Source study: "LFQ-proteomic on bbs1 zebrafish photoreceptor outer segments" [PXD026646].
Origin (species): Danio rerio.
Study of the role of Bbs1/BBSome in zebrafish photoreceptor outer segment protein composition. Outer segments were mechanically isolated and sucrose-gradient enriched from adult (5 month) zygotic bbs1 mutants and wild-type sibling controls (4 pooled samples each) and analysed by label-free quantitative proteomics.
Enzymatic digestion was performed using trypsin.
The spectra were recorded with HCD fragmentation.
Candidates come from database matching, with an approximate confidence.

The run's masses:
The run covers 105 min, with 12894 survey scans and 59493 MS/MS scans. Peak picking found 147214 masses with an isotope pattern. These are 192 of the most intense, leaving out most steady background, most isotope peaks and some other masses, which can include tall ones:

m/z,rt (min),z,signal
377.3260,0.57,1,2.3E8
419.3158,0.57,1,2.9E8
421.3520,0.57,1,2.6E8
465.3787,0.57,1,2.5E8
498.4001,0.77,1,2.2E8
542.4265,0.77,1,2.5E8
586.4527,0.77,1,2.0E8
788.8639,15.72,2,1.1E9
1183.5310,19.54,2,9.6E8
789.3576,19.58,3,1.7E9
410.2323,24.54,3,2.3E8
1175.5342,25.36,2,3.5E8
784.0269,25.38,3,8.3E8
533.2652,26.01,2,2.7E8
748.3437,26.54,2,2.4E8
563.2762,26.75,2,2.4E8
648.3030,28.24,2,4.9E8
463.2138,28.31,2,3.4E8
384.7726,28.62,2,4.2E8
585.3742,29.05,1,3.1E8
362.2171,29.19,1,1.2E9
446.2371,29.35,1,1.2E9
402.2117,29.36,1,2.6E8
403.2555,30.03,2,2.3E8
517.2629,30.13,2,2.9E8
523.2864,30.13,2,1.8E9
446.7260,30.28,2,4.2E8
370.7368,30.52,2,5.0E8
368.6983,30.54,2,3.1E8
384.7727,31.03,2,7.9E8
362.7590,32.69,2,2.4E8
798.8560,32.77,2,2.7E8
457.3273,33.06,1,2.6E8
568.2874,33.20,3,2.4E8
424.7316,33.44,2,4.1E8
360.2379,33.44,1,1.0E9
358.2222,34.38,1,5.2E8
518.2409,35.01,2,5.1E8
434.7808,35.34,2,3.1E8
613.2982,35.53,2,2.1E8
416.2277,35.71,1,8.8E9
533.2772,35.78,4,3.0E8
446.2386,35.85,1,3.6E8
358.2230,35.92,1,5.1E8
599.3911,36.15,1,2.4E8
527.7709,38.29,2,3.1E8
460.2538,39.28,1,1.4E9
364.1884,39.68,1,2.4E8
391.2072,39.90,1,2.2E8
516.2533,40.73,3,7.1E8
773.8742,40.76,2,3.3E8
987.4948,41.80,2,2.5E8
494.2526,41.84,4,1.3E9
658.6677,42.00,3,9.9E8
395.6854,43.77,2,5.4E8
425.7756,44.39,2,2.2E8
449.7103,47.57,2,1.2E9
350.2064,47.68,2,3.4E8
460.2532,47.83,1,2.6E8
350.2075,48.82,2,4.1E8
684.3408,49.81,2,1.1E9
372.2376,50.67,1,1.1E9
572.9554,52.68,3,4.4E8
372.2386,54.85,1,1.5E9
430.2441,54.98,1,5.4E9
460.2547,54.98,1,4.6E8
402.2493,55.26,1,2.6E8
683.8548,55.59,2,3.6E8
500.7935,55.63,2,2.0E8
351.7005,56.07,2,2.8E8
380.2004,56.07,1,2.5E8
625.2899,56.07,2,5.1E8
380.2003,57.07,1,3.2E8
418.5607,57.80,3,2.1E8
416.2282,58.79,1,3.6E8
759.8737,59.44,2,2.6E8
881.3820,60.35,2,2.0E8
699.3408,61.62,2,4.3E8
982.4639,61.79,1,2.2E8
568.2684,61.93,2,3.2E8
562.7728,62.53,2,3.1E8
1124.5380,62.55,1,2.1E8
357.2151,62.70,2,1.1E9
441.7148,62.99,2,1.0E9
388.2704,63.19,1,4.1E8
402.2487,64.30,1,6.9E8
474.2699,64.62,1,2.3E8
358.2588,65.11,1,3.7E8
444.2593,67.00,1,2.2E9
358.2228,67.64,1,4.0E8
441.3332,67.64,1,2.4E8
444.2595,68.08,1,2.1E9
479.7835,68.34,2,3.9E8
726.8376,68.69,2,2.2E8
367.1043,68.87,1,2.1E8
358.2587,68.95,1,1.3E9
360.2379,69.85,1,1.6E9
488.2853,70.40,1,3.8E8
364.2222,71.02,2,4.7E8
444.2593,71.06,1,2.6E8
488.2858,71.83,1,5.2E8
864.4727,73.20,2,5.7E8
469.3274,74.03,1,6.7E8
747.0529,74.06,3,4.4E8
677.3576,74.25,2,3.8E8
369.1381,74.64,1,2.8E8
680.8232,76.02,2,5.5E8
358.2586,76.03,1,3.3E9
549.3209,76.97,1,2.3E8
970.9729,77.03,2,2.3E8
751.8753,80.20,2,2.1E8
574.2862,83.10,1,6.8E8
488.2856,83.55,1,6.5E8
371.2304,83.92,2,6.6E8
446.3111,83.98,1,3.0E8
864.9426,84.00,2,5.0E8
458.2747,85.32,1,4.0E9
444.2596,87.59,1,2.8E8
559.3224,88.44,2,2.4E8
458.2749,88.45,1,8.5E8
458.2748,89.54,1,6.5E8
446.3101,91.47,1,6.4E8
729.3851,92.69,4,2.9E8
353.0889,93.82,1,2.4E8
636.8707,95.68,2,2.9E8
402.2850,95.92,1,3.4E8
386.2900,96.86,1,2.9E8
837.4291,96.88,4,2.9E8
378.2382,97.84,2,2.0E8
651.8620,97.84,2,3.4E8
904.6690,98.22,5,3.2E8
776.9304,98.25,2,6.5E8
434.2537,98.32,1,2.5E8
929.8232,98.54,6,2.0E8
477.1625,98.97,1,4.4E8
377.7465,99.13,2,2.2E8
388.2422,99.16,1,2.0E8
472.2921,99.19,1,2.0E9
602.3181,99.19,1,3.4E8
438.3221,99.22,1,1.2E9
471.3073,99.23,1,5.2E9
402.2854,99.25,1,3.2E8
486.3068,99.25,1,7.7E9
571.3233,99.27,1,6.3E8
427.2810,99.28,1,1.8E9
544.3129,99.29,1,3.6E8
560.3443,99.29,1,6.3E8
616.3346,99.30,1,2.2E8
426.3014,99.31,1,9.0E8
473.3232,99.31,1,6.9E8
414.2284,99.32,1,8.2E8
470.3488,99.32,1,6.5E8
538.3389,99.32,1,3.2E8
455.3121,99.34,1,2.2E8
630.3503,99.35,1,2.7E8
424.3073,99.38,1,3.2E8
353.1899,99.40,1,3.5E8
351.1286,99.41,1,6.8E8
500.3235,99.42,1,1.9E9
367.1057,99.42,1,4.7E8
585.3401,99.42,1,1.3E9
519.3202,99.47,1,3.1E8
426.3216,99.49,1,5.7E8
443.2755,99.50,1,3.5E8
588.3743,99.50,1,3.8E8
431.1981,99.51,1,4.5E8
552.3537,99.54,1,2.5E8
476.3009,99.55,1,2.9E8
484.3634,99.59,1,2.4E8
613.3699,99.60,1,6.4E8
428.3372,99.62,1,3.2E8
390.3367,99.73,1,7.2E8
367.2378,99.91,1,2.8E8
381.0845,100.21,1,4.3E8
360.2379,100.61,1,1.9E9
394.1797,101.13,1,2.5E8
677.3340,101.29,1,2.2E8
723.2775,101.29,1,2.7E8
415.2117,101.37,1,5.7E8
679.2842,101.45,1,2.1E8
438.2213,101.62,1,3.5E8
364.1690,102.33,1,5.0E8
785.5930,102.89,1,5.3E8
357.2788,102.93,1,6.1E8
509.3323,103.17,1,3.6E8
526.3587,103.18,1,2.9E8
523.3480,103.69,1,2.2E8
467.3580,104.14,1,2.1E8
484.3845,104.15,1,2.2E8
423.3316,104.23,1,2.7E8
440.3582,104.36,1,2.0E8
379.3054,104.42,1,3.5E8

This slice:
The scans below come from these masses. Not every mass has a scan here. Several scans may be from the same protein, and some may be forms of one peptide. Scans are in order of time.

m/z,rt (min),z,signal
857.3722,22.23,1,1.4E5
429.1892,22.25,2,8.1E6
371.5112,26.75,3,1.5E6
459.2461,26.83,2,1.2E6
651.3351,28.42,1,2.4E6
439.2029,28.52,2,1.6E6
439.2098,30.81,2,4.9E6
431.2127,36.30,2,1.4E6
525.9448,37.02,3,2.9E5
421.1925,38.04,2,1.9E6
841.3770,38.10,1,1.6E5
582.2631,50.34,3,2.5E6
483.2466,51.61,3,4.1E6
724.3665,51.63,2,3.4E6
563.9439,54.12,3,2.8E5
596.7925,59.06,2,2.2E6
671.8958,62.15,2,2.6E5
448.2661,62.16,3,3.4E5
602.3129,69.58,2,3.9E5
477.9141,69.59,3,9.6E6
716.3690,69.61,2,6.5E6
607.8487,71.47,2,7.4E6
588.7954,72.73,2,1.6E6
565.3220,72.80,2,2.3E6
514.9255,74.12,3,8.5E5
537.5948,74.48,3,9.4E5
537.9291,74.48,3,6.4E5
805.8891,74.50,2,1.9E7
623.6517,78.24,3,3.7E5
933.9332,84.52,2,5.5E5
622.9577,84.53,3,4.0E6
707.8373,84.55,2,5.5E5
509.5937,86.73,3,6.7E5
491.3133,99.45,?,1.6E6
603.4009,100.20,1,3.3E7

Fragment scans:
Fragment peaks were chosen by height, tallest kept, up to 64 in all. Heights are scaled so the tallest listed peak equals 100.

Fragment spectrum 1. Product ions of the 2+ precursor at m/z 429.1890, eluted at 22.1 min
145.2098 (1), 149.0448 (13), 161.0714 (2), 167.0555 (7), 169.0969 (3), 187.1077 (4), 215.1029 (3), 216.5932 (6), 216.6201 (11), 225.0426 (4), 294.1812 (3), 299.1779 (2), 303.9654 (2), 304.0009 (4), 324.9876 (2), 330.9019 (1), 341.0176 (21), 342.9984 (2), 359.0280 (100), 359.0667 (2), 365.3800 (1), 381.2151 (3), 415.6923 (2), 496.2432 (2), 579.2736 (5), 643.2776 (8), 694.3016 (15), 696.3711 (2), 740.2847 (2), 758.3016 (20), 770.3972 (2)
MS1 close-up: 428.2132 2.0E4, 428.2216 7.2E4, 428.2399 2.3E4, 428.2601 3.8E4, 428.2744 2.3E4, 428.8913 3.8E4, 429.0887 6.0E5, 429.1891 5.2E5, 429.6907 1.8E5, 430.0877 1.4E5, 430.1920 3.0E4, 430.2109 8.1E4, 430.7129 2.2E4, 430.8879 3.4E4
Top candidate: VDM(ox)DSFK
Confidence: high
From: Rod cGMP-specific 3',5'-cyclic phosphodiesterase subunit beta isoform X1 (pde6b, A0AC58IAR7)
Fragment ions:
187.1077: a2
215.1029: b2
294.1812: y2
381.2151: y3
496.2432: y4
643.2776: y5
694.3016: y6-CH4SO
740.2847: y6-H2O
758.3016: y6

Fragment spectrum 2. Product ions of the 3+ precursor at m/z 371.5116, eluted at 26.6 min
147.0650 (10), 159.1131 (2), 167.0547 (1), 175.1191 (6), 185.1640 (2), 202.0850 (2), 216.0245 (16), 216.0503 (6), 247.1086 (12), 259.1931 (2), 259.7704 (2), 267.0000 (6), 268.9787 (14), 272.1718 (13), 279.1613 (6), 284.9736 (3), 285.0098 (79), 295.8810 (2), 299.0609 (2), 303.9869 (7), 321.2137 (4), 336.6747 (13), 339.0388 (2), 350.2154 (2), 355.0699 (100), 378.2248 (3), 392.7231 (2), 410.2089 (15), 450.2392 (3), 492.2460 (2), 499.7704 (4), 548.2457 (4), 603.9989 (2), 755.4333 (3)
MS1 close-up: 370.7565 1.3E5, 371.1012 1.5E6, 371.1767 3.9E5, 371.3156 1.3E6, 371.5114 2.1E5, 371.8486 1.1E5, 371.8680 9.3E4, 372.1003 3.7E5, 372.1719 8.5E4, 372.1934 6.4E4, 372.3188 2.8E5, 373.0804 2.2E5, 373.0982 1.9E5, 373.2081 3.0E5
Top candidate: EYFDREPR selected as M+1
Confidence: fairly high
From: Rod cGMP-specific 3',5'-cyclic phosphodiesterase subunit beta isoform X1 (pde6b, A0AC58IAR7)
Fragment ions:
175.1191: y1
272.1718: y2
279.1613: y4²⁺
336.6747: y5²⁺
410.2089: y6²⁺

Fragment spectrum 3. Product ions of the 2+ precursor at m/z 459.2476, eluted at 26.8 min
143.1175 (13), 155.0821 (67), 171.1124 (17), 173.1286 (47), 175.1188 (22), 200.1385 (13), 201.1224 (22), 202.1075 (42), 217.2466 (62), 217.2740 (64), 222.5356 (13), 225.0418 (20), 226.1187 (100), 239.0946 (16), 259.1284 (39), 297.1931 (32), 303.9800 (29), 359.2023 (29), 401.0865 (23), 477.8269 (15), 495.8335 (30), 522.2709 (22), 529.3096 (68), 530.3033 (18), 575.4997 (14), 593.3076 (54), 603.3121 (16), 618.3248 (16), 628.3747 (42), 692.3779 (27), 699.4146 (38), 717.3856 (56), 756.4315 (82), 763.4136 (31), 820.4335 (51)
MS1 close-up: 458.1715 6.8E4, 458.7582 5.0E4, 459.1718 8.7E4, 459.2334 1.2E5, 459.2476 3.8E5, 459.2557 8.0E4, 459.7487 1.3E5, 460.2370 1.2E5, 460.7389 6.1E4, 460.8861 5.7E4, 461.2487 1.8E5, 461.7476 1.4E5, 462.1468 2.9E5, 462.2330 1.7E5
Top candidate: PGAVASIM(ox)R
Confidence: high
From: Rod cGMP-specific 3',5'-cyclic phosphodiesterase subunit beta isoform X1 (pde6b, A0AC58IAR7)
Fragment ions:
155.0821: b2
175.1188: y1
226.1187: b3
522.2709: y4
529.3096: y5-CH4SO
593.3076: y5
628.3747: y6-CH4SO
692.3779: y6
699.4146: y7-CH4SO
756.4315: y8-CH4SO
763.4136: y7
820.4335: y8

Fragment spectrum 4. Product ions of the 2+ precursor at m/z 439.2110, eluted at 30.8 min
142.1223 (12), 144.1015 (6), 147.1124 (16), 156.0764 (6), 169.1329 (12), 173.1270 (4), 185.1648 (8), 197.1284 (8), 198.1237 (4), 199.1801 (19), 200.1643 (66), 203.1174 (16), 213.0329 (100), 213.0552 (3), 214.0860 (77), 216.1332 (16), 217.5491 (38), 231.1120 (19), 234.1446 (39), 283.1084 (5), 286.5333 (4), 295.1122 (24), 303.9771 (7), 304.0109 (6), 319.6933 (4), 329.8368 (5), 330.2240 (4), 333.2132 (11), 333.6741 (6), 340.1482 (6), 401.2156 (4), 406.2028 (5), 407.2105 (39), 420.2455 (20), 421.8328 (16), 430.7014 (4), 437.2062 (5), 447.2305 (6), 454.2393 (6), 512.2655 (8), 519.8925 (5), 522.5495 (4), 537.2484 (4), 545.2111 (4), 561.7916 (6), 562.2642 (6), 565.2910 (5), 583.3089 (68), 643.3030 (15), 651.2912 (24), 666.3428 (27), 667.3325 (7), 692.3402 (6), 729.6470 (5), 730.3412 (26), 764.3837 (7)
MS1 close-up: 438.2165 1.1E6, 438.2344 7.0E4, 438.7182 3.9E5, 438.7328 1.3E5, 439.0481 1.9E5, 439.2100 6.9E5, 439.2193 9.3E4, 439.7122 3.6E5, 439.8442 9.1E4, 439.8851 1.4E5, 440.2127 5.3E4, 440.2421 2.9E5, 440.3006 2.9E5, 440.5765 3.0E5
Top candidate: FM(ox)YSVSK
Confidence: high
From: Rod cGMP-specific 3',5'-cyclic phosphodiesterase subunit beta isoform X1 (pde6b, A0AC58IAR7)
Fragment ions:
147.1124: y1
216.1332: y2-H2O
231.1120: b2-CH4SO
234.1446: y2
295.1122: b2
333.2132: y3
407.2105: prec-CH4SO²⁺
420.2455: y4
430.7014: prec-NH3²⁺
437.2062: int(YSVS)
545.2111: b4
565.2910: y5-H2O
583.3089: y5
666.3428: y6-CH4SO
730.3412: y6

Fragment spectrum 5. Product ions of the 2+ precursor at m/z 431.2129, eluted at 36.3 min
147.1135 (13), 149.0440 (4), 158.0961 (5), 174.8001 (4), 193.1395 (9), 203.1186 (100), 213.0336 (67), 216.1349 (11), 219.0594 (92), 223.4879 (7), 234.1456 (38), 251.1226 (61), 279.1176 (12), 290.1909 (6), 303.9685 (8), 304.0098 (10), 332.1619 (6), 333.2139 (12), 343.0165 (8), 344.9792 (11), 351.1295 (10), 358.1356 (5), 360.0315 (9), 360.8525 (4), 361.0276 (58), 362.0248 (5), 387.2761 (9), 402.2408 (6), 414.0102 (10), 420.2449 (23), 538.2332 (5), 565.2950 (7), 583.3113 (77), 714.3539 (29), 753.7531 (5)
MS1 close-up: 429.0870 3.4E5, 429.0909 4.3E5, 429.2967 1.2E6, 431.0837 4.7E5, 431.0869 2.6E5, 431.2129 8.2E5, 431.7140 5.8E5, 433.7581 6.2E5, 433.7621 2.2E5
Against scan 4, the neutral mass is about 16.00 Da lighter. The peaks in common include that scan's y1, y2, y3, y4 and y5. Moved by the same mass: that scan's b2 to 279.1176, y6 to 714.3539.
Top candidate: FMYSVSK
Confidence: high
From: Rod cGMP-specific 3',5'-cyclic phosphodiesterase subunit beta isoform X1 (pde6b, A0AC58IAR7)
Fragment ions:
147.1135: y1
216.1349: y2-H2O
234.1456: y2
251.1226: a2
279.1176: b2
333.2139: y3
402.2408: y4-H2O
420.2449: y4
565.2950: y5-H2O
583.3113: y5
714.3539: y6

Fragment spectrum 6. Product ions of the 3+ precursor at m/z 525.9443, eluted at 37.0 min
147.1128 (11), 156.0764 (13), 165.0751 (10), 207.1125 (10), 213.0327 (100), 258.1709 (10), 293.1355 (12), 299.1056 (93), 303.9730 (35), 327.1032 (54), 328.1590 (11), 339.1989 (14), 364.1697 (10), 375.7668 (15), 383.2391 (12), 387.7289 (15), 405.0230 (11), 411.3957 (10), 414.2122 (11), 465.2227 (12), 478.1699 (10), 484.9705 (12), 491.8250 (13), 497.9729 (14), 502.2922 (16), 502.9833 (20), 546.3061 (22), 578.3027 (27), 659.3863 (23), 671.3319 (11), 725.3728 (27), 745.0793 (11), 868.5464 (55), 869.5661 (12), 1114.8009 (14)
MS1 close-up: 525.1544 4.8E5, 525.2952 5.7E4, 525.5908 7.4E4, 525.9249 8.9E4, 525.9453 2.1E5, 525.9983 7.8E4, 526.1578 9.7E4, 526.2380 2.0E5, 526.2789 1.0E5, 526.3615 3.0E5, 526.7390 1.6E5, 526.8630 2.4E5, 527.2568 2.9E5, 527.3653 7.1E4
Top candidate: KDIAQDM(ox)VLYHVK
Confidence: fairly high
From: Rod cGMP-specific 3',5'-cyclic phosphodiesterase subunit beta isoform X1 (pde6b, A0AC58IAR7)
Fragment ions:
147.1128: y1
339.1989: b3-H2O
383.2391: y3
546.3061: y4
659.3863: y5
671.3319: b6

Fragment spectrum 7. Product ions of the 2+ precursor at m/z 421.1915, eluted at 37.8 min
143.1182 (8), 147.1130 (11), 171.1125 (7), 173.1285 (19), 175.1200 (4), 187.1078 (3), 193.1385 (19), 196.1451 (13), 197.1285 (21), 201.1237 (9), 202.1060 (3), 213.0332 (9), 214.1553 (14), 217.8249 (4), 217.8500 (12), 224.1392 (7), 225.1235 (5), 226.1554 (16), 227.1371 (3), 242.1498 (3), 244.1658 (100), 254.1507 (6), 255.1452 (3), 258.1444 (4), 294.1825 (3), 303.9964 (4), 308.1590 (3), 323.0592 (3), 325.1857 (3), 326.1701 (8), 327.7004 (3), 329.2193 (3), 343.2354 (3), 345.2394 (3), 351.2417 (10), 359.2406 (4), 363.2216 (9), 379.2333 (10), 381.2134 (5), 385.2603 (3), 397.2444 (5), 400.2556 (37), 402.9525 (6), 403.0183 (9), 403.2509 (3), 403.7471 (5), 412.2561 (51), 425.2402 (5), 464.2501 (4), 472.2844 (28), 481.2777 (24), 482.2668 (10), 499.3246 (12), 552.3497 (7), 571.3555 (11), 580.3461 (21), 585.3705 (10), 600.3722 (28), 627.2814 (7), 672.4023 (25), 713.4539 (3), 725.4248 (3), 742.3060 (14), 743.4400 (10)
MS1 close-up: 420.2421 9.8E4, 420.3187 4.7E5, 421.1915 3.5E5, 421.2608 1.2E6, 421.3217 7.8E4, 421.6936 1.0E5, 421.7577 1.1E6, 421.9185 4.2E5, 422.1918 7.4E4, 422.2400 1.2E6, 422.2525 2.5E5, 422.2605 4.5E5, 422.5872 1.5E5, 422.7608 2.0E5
Compared with scan 1, the neutral mass is about 16.00 Da lighter. Recurring here: that scan's y2 and y3. Moved by the same mass: scan 1's y5 to 627.2814, y6 to 742.3060.
Top candidate: VDMDSFK
Confidence: fairly high
From: Rod cGMP-specific 3',5'-cyclic phosphodiesterase subunit beta isoform X1 (pde6b, A0AC58IAR7)
Fragment ions:
147.1130: y1
187.1078: a2
294.1825: y2
381.2134: y3
627.2814: y5
742.3060: y6

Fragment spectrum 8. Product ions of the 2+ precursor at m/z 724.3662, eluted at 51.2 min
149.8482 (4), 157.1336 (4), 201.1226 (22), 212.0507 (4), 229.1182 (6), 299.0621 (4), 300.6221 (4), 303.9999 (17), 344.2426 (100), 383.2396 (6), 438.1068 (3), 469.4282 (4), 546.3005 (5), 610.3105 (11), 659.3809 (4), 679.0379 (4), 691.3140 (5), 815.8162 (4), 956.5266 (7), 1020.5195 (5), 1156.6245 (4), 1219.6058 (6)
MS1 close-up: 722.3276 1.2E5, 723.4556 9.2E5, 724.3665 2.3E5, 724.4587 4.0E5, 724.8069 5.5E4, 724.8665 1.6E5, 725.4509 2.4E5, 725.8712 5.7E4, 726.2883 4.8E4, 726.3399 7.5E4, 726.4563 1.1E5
Compared with scan 6, the neutral mass is about 128.09 Da lighter. The peaks in common include scan 6's y3, y4 and y5.
Top candidate: DIAQDM(ox)VLYHVK
Confidence: fairly high
From: Rod cGMP-specific 3',5'-cyclic phosphodiesterase subunit beta isoform X1 (pde6b, A0AC58IAR7)
Fragment ions:
201.1226: a2
229.1182: b2
383.2396: y3
546.3005: y4
610.3105: y10²⁺
659.3809: y5
1020.5195: y8
1219.6058: y10

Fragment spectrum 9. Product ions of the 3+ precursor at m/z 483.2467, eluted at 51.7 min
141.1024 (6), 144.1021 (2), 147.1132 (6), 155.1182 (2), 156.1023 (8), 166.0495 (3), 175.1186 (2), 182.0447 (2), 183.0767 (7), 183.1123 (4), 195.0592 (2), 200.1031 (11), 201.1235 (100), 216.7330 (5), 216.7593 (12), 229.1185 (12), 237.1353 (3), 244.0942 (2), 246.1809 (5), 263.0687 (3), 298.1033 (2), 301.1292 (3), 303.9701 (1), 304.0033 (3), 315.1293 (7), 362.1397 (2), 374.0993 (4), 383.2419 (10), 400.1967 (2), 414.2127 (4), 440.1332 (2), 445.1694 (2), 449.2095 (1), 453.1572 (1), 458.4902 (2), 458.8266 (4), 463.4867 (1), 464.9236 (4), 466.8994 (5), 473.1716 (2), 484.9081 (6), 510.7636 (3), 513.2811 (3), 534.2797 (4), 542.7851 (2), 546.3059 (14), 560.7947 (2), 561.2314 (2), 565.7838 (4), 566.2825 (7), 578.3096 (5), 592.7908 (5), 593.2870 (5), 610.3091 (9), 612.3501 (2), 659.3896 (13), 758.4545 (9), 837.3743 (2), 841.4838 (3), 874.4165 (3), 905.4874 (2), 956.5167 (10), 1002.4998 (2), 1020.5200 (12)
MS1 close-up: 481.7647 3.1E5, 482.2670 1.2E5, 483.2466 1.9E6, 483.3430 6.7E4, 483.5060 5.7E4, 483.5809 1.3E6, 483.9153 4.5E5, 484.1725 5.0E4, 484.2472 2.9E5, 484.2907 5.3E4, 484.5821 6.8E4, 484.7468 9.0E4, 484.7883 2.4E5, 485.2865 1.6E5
Same neutral mass as scan 8, at another charge. Shared peaks include that scan's b2, y3, y4, y5, y8 and y10²⁺.
Top candidate: DIAQDM(ox)VLYHVK
Confidence: high
From: Rod cGMP-specific 3',5'-cyclic phosphodiesterase subunit beta isoform X1 (pde6b, A0AC58IAR7)
Fragment ions:
147.1132: y1
200.1031: int(AQ)
201.1235: a2
229.1185: b2
237.1353: int(HV)
244.0942: int(QD)
246.1809: y2
263.0687: int(DM(ox))
301.1292: int(YH)
315.1293: int(AQD)
362.1397: int(DM(ox)V)
383.2419: y3
400.1967: int(YHV)
414.2127: int(LYH)
510.7636: y8²⁺
513.2811: int(VLYH)
546.3059: y4
565.7838: y9-H2O²⁺
566.2825: y9-NH3²⁺
578.3096: y10-CH4SO²⁺
610.3091: y10²⁺
659.3896: y5
758.4545: y6
905.4874: y7
956.5167: y8-CH4SO
1002.4998: y8-H2O
1020.5200: y8

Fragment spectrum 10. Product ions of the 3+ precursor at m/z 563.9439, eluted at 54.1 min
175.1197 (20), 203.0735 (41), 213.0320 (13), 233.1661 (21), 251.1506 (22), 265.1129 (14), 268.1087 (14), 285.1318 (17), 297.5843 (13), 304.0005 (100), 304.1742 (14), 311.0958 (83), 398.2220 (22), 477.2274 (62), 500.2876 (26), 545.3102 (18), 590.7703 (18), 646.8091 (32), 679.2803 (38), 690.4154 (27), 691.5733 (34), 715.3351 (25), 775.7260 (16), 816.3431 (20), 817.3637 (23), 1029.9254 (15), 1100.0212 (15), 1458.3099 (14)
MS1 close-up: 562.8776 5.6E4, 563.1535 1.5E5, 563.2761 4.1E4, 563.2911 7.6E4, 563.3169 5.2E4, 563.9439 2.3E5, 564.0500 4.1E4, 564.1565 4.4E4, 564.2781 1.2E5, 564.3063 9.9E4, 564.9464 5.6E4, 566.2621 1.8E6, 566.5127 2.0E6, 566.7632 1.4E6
Top candidate: IFHLSYLHNC(cam)ETR
Confidence: fairly high
From: Rod cGMP-specific 3',5'-cyclic phosphodiesterase subunit beta isoform X1 (pde6b, A0AC58IAR7)
Fragment ions:
175.1197: y1
233.1661: a2
398.2220: b3
477.2274: y11³⁺
646.8091: y10²⁺
679.2803: y5
715.3351: y11²⁺
816.3431: y6

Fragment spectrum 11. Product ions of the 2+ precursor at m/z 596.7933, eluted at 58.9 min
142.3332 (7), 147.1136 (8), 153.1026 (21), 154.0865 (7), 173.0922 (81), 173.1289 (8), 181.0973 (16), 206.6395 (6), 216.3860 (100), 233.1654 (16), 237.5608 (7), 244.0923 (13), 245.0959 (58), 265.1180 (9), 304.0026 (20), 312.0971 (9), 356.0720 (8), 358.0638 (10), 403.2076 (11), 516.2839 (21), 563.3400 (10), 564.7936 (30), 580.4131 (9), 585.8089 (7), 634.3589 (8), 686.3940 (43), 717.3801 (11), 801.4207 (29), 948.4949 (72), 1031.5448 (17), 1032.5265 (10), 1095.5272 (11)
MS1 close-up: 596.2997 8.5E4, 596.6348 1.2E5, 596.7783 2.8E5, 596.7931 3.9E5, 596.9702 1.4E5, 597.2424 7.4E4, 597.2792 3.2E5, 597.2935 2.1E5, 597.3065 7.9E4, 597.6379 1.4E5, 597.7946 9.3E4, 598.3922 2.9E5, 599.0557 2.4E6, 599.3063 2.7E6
Top candidate: PM(ox)FDGILNNR
Confidence: high
From: Rod cGMP-specific 3',5'-cyclic phosphodiesterase subunit beta isoform X1 (pde6b, A0AC58IAR7)
Fragment ions:
181.0973: b2-CH4SO
245.0959: b2
403.2076: y3
516.2839: y4
564.7936: prec-CH4SO²⁺
686.3940: y6
801.4207: y7
948.4949: y8
1095.5272: y9

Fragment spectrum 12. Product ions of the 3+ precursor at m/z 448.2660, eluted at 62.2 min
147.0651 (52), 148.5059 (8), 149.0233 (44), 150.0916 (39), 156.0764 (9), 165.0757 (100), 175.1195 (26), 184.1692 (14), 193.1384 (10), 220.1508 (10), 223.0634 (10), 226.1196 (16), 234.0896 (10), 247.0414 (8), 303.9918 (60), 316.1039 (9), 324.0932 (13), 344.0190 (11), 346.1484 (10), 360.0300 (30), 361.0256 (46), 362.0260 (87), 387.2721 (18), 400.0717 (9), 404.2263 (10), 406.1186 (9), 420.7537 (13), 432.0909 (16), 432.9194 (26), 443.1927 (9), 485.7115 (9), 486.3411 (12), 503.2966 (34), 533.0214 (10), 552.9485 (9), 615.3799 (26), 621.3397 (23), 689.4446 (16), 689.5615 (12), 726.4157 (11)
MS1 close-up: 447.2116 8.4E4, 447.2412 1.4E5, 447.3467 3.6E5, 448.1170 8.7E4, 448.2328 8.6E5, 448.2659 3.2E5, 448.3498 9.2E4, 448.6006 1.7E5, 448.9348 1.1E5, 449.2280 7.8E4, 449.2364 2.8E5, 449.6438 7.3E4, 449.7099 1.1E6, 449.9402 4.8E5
Top candidate: KFQVPQEVLVR
Confidence: high
From: Rod cGMP-specific 3',5'-cyclic phosphodiesterase subunit beta isoform X1 (pde6b, A0AC58IAR7)
Fragment ions:
175.1195: y1
387.2721: y3
404.2263: b3
420.7537: y7²⁺
486.3411: y4
503.2966: b4
615.3799: y5
726.4157: y6-NH3

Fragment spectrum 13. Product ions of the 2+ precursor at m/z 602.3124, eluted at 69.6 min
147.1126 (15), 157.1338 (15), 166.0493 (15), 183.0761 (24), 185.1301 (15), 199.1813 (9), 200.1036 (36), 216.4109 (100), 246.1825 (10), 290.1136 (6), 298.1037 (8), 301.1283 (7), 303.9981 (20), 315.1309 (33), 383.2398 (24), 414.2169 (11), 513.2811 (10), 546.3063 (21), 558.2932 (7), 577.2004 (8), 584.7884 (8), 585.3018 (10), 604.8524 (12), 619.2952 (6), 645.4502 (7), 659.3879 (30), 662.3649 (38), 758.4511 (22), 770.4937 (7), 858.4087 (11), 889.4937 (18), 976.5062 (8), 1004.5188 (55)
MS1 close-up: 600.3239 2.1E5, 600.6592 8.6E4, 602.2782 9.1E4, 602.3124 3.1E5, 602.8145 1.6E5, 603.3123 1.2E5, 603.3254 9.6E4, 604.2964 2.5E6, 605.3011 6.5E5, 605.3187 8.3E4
Compared with scan 8, this peptide measures about 244.11 Da lighter. The peaks in common include scan 8's y3, y4 and y5.
Top candidate: AQDMVLYHVK
Confidence: high
From: Rod cGMP-specific 3',5'-cyclic phosphodiesterase subunit beta isoform X1 (pde6b, A0AC58IAR7)
Fragment ions:
147.1126: y1
183.0761: b2-NH3
200.1036: b2
246.1825: y2
298.1037: b3-NH3
301.1283: int(YH)
315.1309: b3
383.2398: y3
414.2169: int(LYH)
513.2811: int(VLYH)
546.3063: y4
659.3879: y5
758.4511: y6
889.4937: y7
1004.5188: y8

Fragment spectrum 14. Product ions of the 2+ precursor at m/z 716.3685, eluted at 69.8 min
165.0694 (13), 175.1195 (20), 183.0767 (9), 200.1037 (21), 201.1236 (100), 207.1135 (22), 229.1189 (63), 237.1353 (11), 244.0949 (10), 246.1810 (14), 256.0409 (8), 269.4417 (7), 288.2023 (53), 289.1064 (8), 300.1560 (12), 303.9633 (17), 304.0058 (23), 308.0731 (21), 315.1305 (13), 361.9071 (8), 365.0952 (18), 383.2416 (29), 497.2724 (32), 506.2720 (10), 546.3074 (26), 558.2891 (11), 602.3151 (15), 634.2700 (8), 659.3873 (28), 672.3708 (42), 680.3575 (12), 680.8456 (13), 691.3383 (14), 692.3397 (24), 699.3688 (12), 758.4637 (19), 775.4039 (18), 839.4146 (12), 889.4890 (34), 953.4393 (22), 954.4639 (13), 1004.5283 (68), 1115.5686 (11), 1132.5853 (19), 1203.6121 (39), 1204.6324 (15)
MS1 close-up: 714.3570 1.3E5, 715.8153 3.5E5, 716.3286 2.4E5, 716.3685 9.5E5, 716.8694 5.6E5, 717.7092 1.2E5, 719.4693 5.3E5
Against scan 8, the neutral mass is about 16.00 Da lighter. The peaks in common include that scan's b2, y3, y4 and y5. Shifted by that mass, divided by the ion's charge: that scan's y8 to 1004.5283, y10 to 1203.6121, y10²⁺ to 602.3151.
Top candidate: DIAQDMVLYHVK
Confidence: high
From: Rod cGMP-specific 3',5'-cyclic phosphodiesterase subunit beta isoform X1 (pde6b, A0AC58IAR7)
Fragment ions:
200.1037: int(AQ)
201.1236: a2
229.1189: b2
237.1353: int(HV)
244.0949: int(QD)
246.1810: y2
300.1560: b3
315.1305: int(AQD)
383.2416: y3
546.3074: y4
558.2891: y9-NH3²⁺
602.3151: y10²⁺
659.3873: y5
758.4637: y6
889.4890: y7
1004.5283: y8
1115.5686: y9-NH3
1132.5853: y9
1203.6121: y10

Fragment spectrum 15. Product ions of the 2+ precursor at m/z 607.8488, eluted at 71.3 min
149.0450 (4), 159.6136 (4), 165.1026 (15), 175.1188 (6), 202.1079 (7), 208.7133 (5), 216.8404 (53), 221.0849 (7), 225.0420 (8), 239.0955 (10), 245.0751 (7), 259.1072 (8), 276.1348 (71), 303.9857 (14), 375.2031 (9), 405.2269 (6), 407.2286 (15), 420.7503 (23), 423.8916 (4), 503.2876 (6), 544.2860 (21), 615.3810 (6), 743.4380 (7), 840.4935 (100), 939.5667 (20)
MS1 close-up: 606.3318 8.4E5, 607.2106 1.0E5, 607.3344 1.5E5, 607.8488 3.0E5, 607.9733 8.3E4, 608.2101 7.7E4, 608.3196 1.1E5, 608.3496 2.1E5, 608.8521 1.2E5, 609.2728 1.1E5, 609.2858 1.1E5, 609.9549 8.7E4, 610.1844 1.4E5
Against scan 12, the neutral mass is about 128.09 Da lighter. Recurring here: scan 12's y1, y5 and y7²⁺. Moved by the same mass: scan 12's b3 to 276.1348 (b2 here), b4 to 375.2031 (b3 here).
Top candidate: FQVPQEVLVR
Confidence: high
From: Rod cGMP-specific 3',5'-cyclic phosphodiesterase subunit beta isoform X1 (pde6b, A0AC58IAR7)
Fragment ions:
175.1188: y1
259.1072: b2-NH3
276.1348: b2
375.2031: b3
420.7503: y7²⁺
615.3810: y5
743.4380: y6
840.4935: y7
939.5667: y8

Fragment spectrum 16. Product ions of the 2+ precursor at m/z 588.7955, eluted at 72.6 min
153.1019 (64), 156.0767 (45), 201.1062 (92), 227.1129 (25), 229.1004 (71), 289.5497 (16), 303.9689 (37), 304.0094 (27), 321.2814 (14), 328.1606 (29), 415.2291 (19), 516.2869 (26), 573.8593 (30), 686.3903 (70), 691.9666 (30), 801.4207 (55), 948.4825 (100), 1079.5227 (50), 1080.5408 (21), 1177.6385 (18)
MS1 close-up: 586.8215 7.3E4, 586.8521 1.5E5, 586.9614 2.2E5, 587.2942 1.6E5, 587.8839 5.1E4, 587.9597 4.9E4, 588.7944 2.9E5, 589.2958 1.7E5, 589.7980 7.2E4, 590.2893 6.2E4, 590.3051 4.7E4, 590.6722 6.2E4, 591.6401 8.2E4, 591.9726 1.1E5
Compared with scan 11, this peptide measures about 16.00 Da lighter. Recurring here: that scan's y4, y6, y7 and y8. Shifted by that mass: that scan's b2 to 229.1004, y9 to 1079.5227.
Top candidate: PMFDGILNNR
Confidence: high
From: Rod cGMP-specific 3',5'-cyclic phosphodiesterase subunit beta isoform X1 (pde6b, A0AC58IAR7)
Fragment ions:
201.1062: a2
229.1004: b2
516.2869: y4
686.3903: y6
801.4207: y7
948.4825: y8
1079.5227: y9

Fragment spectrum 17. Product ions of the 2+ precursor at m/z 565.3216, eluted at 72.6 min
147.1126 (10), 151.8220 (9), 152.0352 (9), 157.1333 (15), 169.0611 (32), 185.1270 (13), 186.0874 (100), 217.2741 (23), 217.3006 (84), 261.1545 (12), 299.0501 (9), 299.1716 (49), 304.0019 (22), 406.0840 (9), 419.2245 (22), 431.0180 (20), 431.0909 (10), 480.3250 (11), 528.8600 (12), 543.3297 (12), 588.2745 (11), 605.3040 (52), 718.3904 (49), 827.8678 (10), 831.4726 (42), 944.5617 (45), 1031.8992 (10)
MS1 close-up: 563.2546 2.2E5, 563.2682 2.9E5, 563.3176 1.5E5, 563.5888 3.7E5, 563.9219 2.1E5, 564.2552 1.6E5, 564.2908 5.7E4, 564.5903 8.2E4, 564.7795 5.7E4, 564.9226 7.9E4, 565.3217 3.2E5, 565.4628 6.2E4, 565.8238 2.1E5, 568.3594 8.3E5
Top candidate: GQLLLWSANK
Confidence: high
From: Rod cGMP-specific 3',5'-cyclic phosphodiesterase subunit beta isoform X1 (pde6b, A0AC58IAR7)
Fragment ions:
147.1126: y1
169.0611: b2-NH3
186.0874: b2
261.1545: y2
299.1716: b3
419.2245: y4
588.2745: y5-NH3
605.3040: y5
718.3904: y6
831.4726: y7
944.5617: y8

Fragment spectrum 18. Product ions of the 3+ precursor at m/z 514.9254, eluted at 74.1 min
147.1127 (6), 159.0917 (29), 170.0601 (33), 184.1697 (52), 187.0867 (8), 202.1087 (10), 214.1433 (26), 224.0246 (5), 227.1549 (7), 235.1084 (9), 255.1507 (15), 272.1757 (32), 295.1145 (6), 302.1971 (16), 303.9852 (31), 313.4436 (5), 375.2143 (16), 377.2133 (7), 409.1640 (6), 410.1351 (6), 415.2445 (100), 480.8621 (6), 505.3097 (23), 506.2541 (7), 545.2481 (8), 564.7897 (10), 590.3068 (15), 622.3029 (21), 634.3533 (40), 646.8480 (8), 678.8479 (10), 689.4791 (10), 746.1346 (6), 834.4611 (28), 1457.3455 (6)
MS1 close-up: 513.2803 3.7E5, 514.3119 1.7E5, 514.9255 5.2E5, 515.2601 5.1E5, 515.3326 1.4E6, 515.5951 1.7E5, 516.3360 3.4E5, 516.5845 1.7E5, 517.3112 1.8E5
Top candidate: WIDFM(ox)SLETTRK
Confidence: high
From: Rod cGMP-specific 3',5'-cyclic phosphodiesterase subunit beta isoform X1 (pde6b, A0AC58IAR7)
Fragment ions:
147.1127: y1
159.0917: W immonium
272.1757: a2
410.1351: int(DFM(ox))
505.3097: y4
564.7897: y9²⁺
590.3068: y10-CH4SO²⁺
622.3029: y10²⁺
634.3533: y5
646.8480: y11-CH4SO²⁺
678.8479: y11²⁺
834.4611: y7

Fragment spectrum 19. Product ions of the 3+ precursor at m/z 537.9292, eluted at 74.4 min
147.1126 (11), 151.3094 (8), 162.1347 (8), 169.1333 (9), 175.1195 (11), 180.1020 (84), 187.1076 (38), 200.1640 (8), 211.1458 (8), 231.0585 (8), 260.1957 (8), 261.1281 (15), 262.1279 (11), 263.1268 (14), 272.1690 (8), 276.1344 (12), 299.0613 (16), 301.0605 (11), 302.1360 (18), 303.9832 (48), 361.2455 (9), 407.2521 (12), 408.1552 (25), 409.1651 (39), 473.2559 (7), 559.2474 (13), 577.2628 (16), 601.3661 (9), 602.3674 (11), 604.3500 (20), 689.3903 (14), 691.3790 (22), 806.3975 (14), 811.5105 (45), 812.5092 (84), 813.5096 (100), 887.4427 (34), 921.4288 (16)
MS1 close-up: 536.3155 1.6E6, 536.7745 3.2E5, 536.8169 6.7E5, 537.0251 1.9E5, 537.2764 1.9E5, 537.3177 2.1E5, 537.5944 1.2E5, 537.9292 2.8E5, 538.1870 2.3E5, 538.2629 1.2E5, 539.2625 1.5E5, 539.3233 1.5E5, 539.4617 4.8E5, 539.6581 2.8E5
Top candidate: FQTEALDDSGWTIK selected as M+1
Confidence: high
From: Rod cGMP-specific 3',5'-cyclic phosphodiesterase subunit beta isoform X1 (pde6b, A0AC58IAR7)
Fragment ions:
147.1126: y1
260.1957: y2
276.1344: b2
361.2455: y3
559.2474: b5-H2O
577.2628: b5
604.3500: y5
691.3790: y6
806.3975: y7
921.4288: y8

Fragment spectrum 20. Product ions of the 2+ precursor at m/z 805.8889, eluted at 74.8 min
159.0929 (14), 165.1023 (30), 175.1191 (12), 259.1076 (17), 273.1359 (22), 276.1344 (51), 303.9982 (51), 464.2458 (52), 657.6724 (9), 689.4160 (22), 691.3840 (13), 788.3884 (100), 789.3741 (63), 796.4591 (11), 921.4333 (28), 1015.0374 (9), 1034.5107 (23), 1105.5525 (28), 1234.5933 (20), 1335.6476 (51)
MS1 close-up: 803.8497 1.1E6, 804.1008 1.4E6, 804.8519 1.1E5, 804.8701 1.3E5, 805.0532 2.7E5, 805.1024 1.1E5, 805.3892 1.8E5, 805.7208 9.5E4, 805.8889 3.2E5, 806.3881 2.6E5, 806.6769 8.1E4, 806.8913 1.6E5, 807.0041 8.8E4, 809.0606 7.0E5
Top candidate: FQTEALDDSGWTIK
Confidence: fairly high
From: Rod cGMP-specific 3',5'-cyclic phosphodiesterase subunit beta isoform X1 (pde6b, A0AC58IAR7)
Fragment ions:
159.0929: W immonium
259.1076: b2-NH3
276.1344: b2
691.3840: y6
788.3884: y7-H2O
789.3741: y7-NH3
921.4333: y8
1034.5107: y9
1105.5525: y10
1234.5933: y11
1335.6476: y12

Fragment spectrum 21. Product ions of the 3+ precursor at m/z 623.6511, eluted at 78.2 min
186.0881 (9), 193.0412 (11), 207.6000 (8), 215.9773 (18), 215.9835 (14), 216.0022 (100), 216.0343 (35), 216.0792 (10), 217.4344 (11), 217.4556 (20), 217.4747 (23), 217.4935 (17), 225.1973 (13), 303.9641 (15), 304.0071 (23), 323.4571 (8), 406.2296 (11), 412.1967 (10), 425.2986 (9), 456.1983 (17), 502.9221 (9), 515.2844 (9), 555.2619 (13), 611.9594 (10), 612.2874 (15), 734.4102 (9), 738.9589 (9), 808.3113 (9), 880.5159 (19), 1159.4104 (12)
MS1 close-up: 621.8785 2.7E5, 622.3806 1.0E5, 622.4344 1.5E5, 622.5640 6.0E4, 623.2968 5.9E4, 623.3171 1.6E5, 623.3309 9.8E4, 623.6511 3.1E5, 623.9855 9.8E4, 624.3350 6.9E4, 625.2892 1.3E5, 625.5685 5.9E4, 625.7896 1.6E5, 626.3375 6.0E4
Top candidate: HGFNVGQTM(ox)FTLLTTGK selected as M+1
Confidence: fairly high
From: Rod cGMP-specific 3',5'-cyclic phosphodiesterase subunit beta isoform X1 (pde6b, A0AC58IAR7)
Fragment ions:
406.2296: y4
412.1967: b8-H2O²⁺
456.1983: b4
555.2619: b5
612.2874: b6
880.5159: y8

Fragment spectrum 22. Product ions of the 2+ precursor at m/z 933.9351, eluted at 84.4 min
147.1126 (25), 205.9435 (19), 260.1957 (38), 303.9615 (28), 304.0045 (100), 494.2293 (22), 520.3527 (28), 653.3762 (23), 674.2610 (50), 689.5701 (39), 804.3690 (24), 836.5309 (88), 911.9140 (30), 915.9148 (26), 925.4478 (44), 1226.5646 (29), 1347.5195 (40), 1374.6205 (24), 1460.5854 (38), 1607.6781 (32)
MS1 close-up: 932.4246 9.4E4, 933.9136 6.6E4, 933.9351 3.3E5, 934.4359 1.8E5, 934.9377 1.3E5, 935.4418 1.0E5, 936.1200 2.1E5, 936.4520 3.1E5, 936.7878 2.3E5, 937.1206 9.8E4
Top candidate: TTGPHFTDEDMDLFLK
Confidence: fairly high
From: Rod cGMP-specific 3',5'-cyclic phosphodiesterase subunit beta isoform X1 (pde6b, A0AC58IAR7)
Fragment ions:
147.1126: y1
260.1957: y2
494.2293: b5
520.3527: y4
674.2610: b12²⁺
804.3690: y13²⁺
1226.5646: y10
1347.5195: b12
1460.5854: b13
1607.6781: b14

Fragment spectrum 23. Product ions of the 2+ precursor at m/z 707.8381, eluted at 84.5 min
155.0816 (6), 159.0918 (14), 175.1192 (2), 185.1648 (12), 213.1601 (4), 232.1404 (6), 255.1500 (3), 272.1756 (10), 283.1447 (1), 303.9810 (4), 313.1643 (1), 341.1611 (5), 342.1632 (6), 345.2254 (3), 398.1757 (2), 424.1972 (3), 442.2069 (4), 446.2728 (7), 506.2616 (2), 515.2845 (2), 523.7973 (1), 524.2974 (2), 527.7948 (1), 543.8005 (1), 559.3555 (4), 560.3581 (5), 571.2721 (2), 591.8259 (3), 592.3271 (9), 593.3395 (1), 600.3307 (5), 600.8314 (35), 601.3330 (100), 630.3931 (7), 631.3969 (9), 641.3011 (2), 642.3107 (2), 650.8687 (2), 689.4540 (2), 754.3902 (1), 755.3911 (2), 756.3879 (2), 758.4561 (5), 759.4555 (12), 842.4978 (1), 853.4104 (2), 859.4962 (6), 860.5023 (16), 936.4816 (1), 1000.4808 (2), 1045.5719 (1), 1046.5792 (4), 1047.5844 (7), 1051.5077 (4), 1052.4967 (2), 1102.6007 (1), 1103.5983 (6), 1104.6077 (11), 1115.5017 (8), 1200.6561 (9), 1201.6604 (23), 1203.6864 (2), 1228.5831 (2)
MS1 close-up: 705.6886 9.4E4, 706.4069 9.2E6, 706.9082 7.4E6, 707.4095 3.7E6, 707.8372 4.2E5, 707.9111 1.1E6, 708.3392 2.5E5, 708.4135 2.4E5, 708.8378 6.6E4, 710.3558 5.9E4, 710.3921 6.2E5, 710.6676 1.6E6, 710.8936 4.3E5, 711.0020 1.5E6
Top candidate: WIDFM(ox)SLETTR
Confidence: high
From: Rod cGMP-specific 3',5'-cyclic phosphodiesterase subunit beta isoform X1 (pde6b, A0AC58IAR7)
Fragment ions:
159.0918: W immonium
175.1192: y1
272.1756: a2
506.2616: y4
601.3330: y5-H2O
853.4104: y7
936.4816: y8-CH4SO
1000.4808: y8
1051.5077: y9-CH4SO
1115.5017: y9
1228.5831: y10
Looks chimeric with: LVPGWTQAITIGR/2 at m/z 706.41, with b2 213.1601, y2 232.1404, y3 345.2254, y4 446.2728, y5 559.3555, y6 630.3931, y7 758.4561, y8 859.4962, y10 1102.6007

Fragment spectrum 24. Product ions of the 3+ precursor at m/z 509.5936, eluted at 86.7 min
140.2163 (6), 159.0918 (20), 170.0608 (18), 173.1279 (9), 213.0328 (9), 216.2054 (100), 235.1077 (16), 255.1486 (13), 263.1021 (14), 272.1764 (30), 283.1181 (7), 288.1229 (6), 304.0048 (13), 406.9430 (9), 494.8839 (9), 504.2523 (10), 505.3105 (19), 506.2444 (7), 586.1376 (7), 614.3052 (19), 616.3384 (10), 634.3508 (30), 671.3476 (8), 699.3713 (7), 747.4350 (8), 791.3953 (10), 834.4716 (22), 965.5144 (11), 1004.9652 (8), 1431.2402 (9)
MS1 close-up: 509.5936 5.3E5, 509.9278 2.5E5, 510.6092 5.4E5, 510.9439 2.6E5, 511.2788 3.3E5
Against scan 18, this peptide measures about 16.00 Da lighter. Recurring here: that scan's y4, y5 and y7. Moved by the same mass, divided by the ion's charge: scan 18's y10²⁺ to 614.3052.
Top candidate: WIDFMSLETTRK
Confidence: high
From: Rod cGMP-specific 3',5'-cyclic phosphodiesterase subunit beta isoform X1 (pde6b, A0AC58IAR7)
Fragment ions:
159.0918: W immonium
272.1764: a2
505.3105: y4
614.3052: y10²⁺
616.3384: y5-H2O
634.3508: y5
747.4350: y6
834.4716: y7
965.5144: y8

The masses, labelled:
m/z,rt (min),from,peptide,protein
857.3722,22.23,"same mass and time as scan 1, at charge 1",VDM(ox)DSFK,pde6b
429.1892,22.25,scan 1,VDM(ox)DSFK,pde6b
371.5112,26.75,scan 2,EYFDREPR selected as M+1,pde6b
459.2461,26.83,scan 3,PGAVASIM(ox)R,pde6b
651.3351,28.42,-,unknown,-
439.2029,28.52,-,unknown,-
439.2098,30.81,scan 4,FM(ox)YSVSK,pde6b
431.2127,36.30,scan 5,FMYSVSK,pde6b
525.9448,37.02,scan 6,KDIAQDM(ox)VLYHVK,pde6b
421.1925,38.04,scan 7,VDMDSFK,pde6b
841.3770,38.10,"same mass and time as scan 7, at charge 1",VDMDSFK,pde6b
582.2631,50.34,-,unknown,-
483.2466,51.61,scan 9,DIAQDM(ox)VLYHVK,pde6b
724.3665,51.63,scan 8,DIAQDM(ox)VLYHVK,pde6b
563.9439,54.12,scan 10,IFHLSYLHNC(cam)ETR,pde6b
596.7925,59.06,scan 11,PM(ox)FDGILNNR,pde6b
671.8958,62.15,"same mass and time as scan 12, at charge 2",KFQVPQEVLVR,pde6b
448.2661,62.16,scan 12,KFQVPQEVLVR,pde6b
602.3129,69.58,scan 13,AQDMVLYHVK,pde6b
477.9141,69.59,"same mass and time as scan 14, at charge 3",DIAQDMVLYHVK,pde6b
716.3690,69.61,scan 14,DIAQDMVLYHVK,pde6b
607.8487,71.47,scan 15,FQVPQEVLVR,pde6b
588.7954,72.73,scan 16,PMFDGILNNR,pde6b
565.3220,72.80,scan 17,GQLLLWSANK,pde6b
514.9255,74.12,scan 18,WIDFM(ox)SLETTRK,pde6b
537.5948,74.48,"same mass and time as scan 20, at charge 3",FQTEALDDSGWTIK,pde6b
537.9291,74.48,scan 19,FQTEALDDSGWTIK selected as M+1,pde6b
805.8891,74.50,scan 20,FQTEALDDSGWTIK,pde6b
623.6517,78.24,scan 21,HGFNVGQTM(ox)FTLLTTGK selected as M+1,pde6b
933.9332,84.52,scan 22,TTGPHFTDEDMDLFLK,pde6b
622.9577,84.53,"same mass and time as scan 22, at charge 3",TTGPHFTDEDMDLFLK,pde6b
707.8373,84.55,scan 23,WIDFM(ox)SLETTR,pde6b
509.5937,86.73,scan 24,WIDFMSLETTRK,pde6b
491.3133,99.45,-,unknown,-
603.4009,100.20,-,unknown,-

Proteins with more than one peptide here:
- Scans 1, 2, 3, 4, 5, 6, 7, 8, 9, 10, 11, 12, 13, 14, 15, 16, 17, 18, 19, 20, 21, 22, 23 and 24: 17 peptides of Rod cGMP-specific 3',5'-cyclic phosphodiesterase subunit beta isoform X1 (pde6b, A0AC58IAR7). These scans cover residues 29-37, 43-49, 197-212, 223-235, 237-246, 369-382, 446-458, 472-479, 533-550, 562-578, 696-707 and 796-805 of its 912 residues.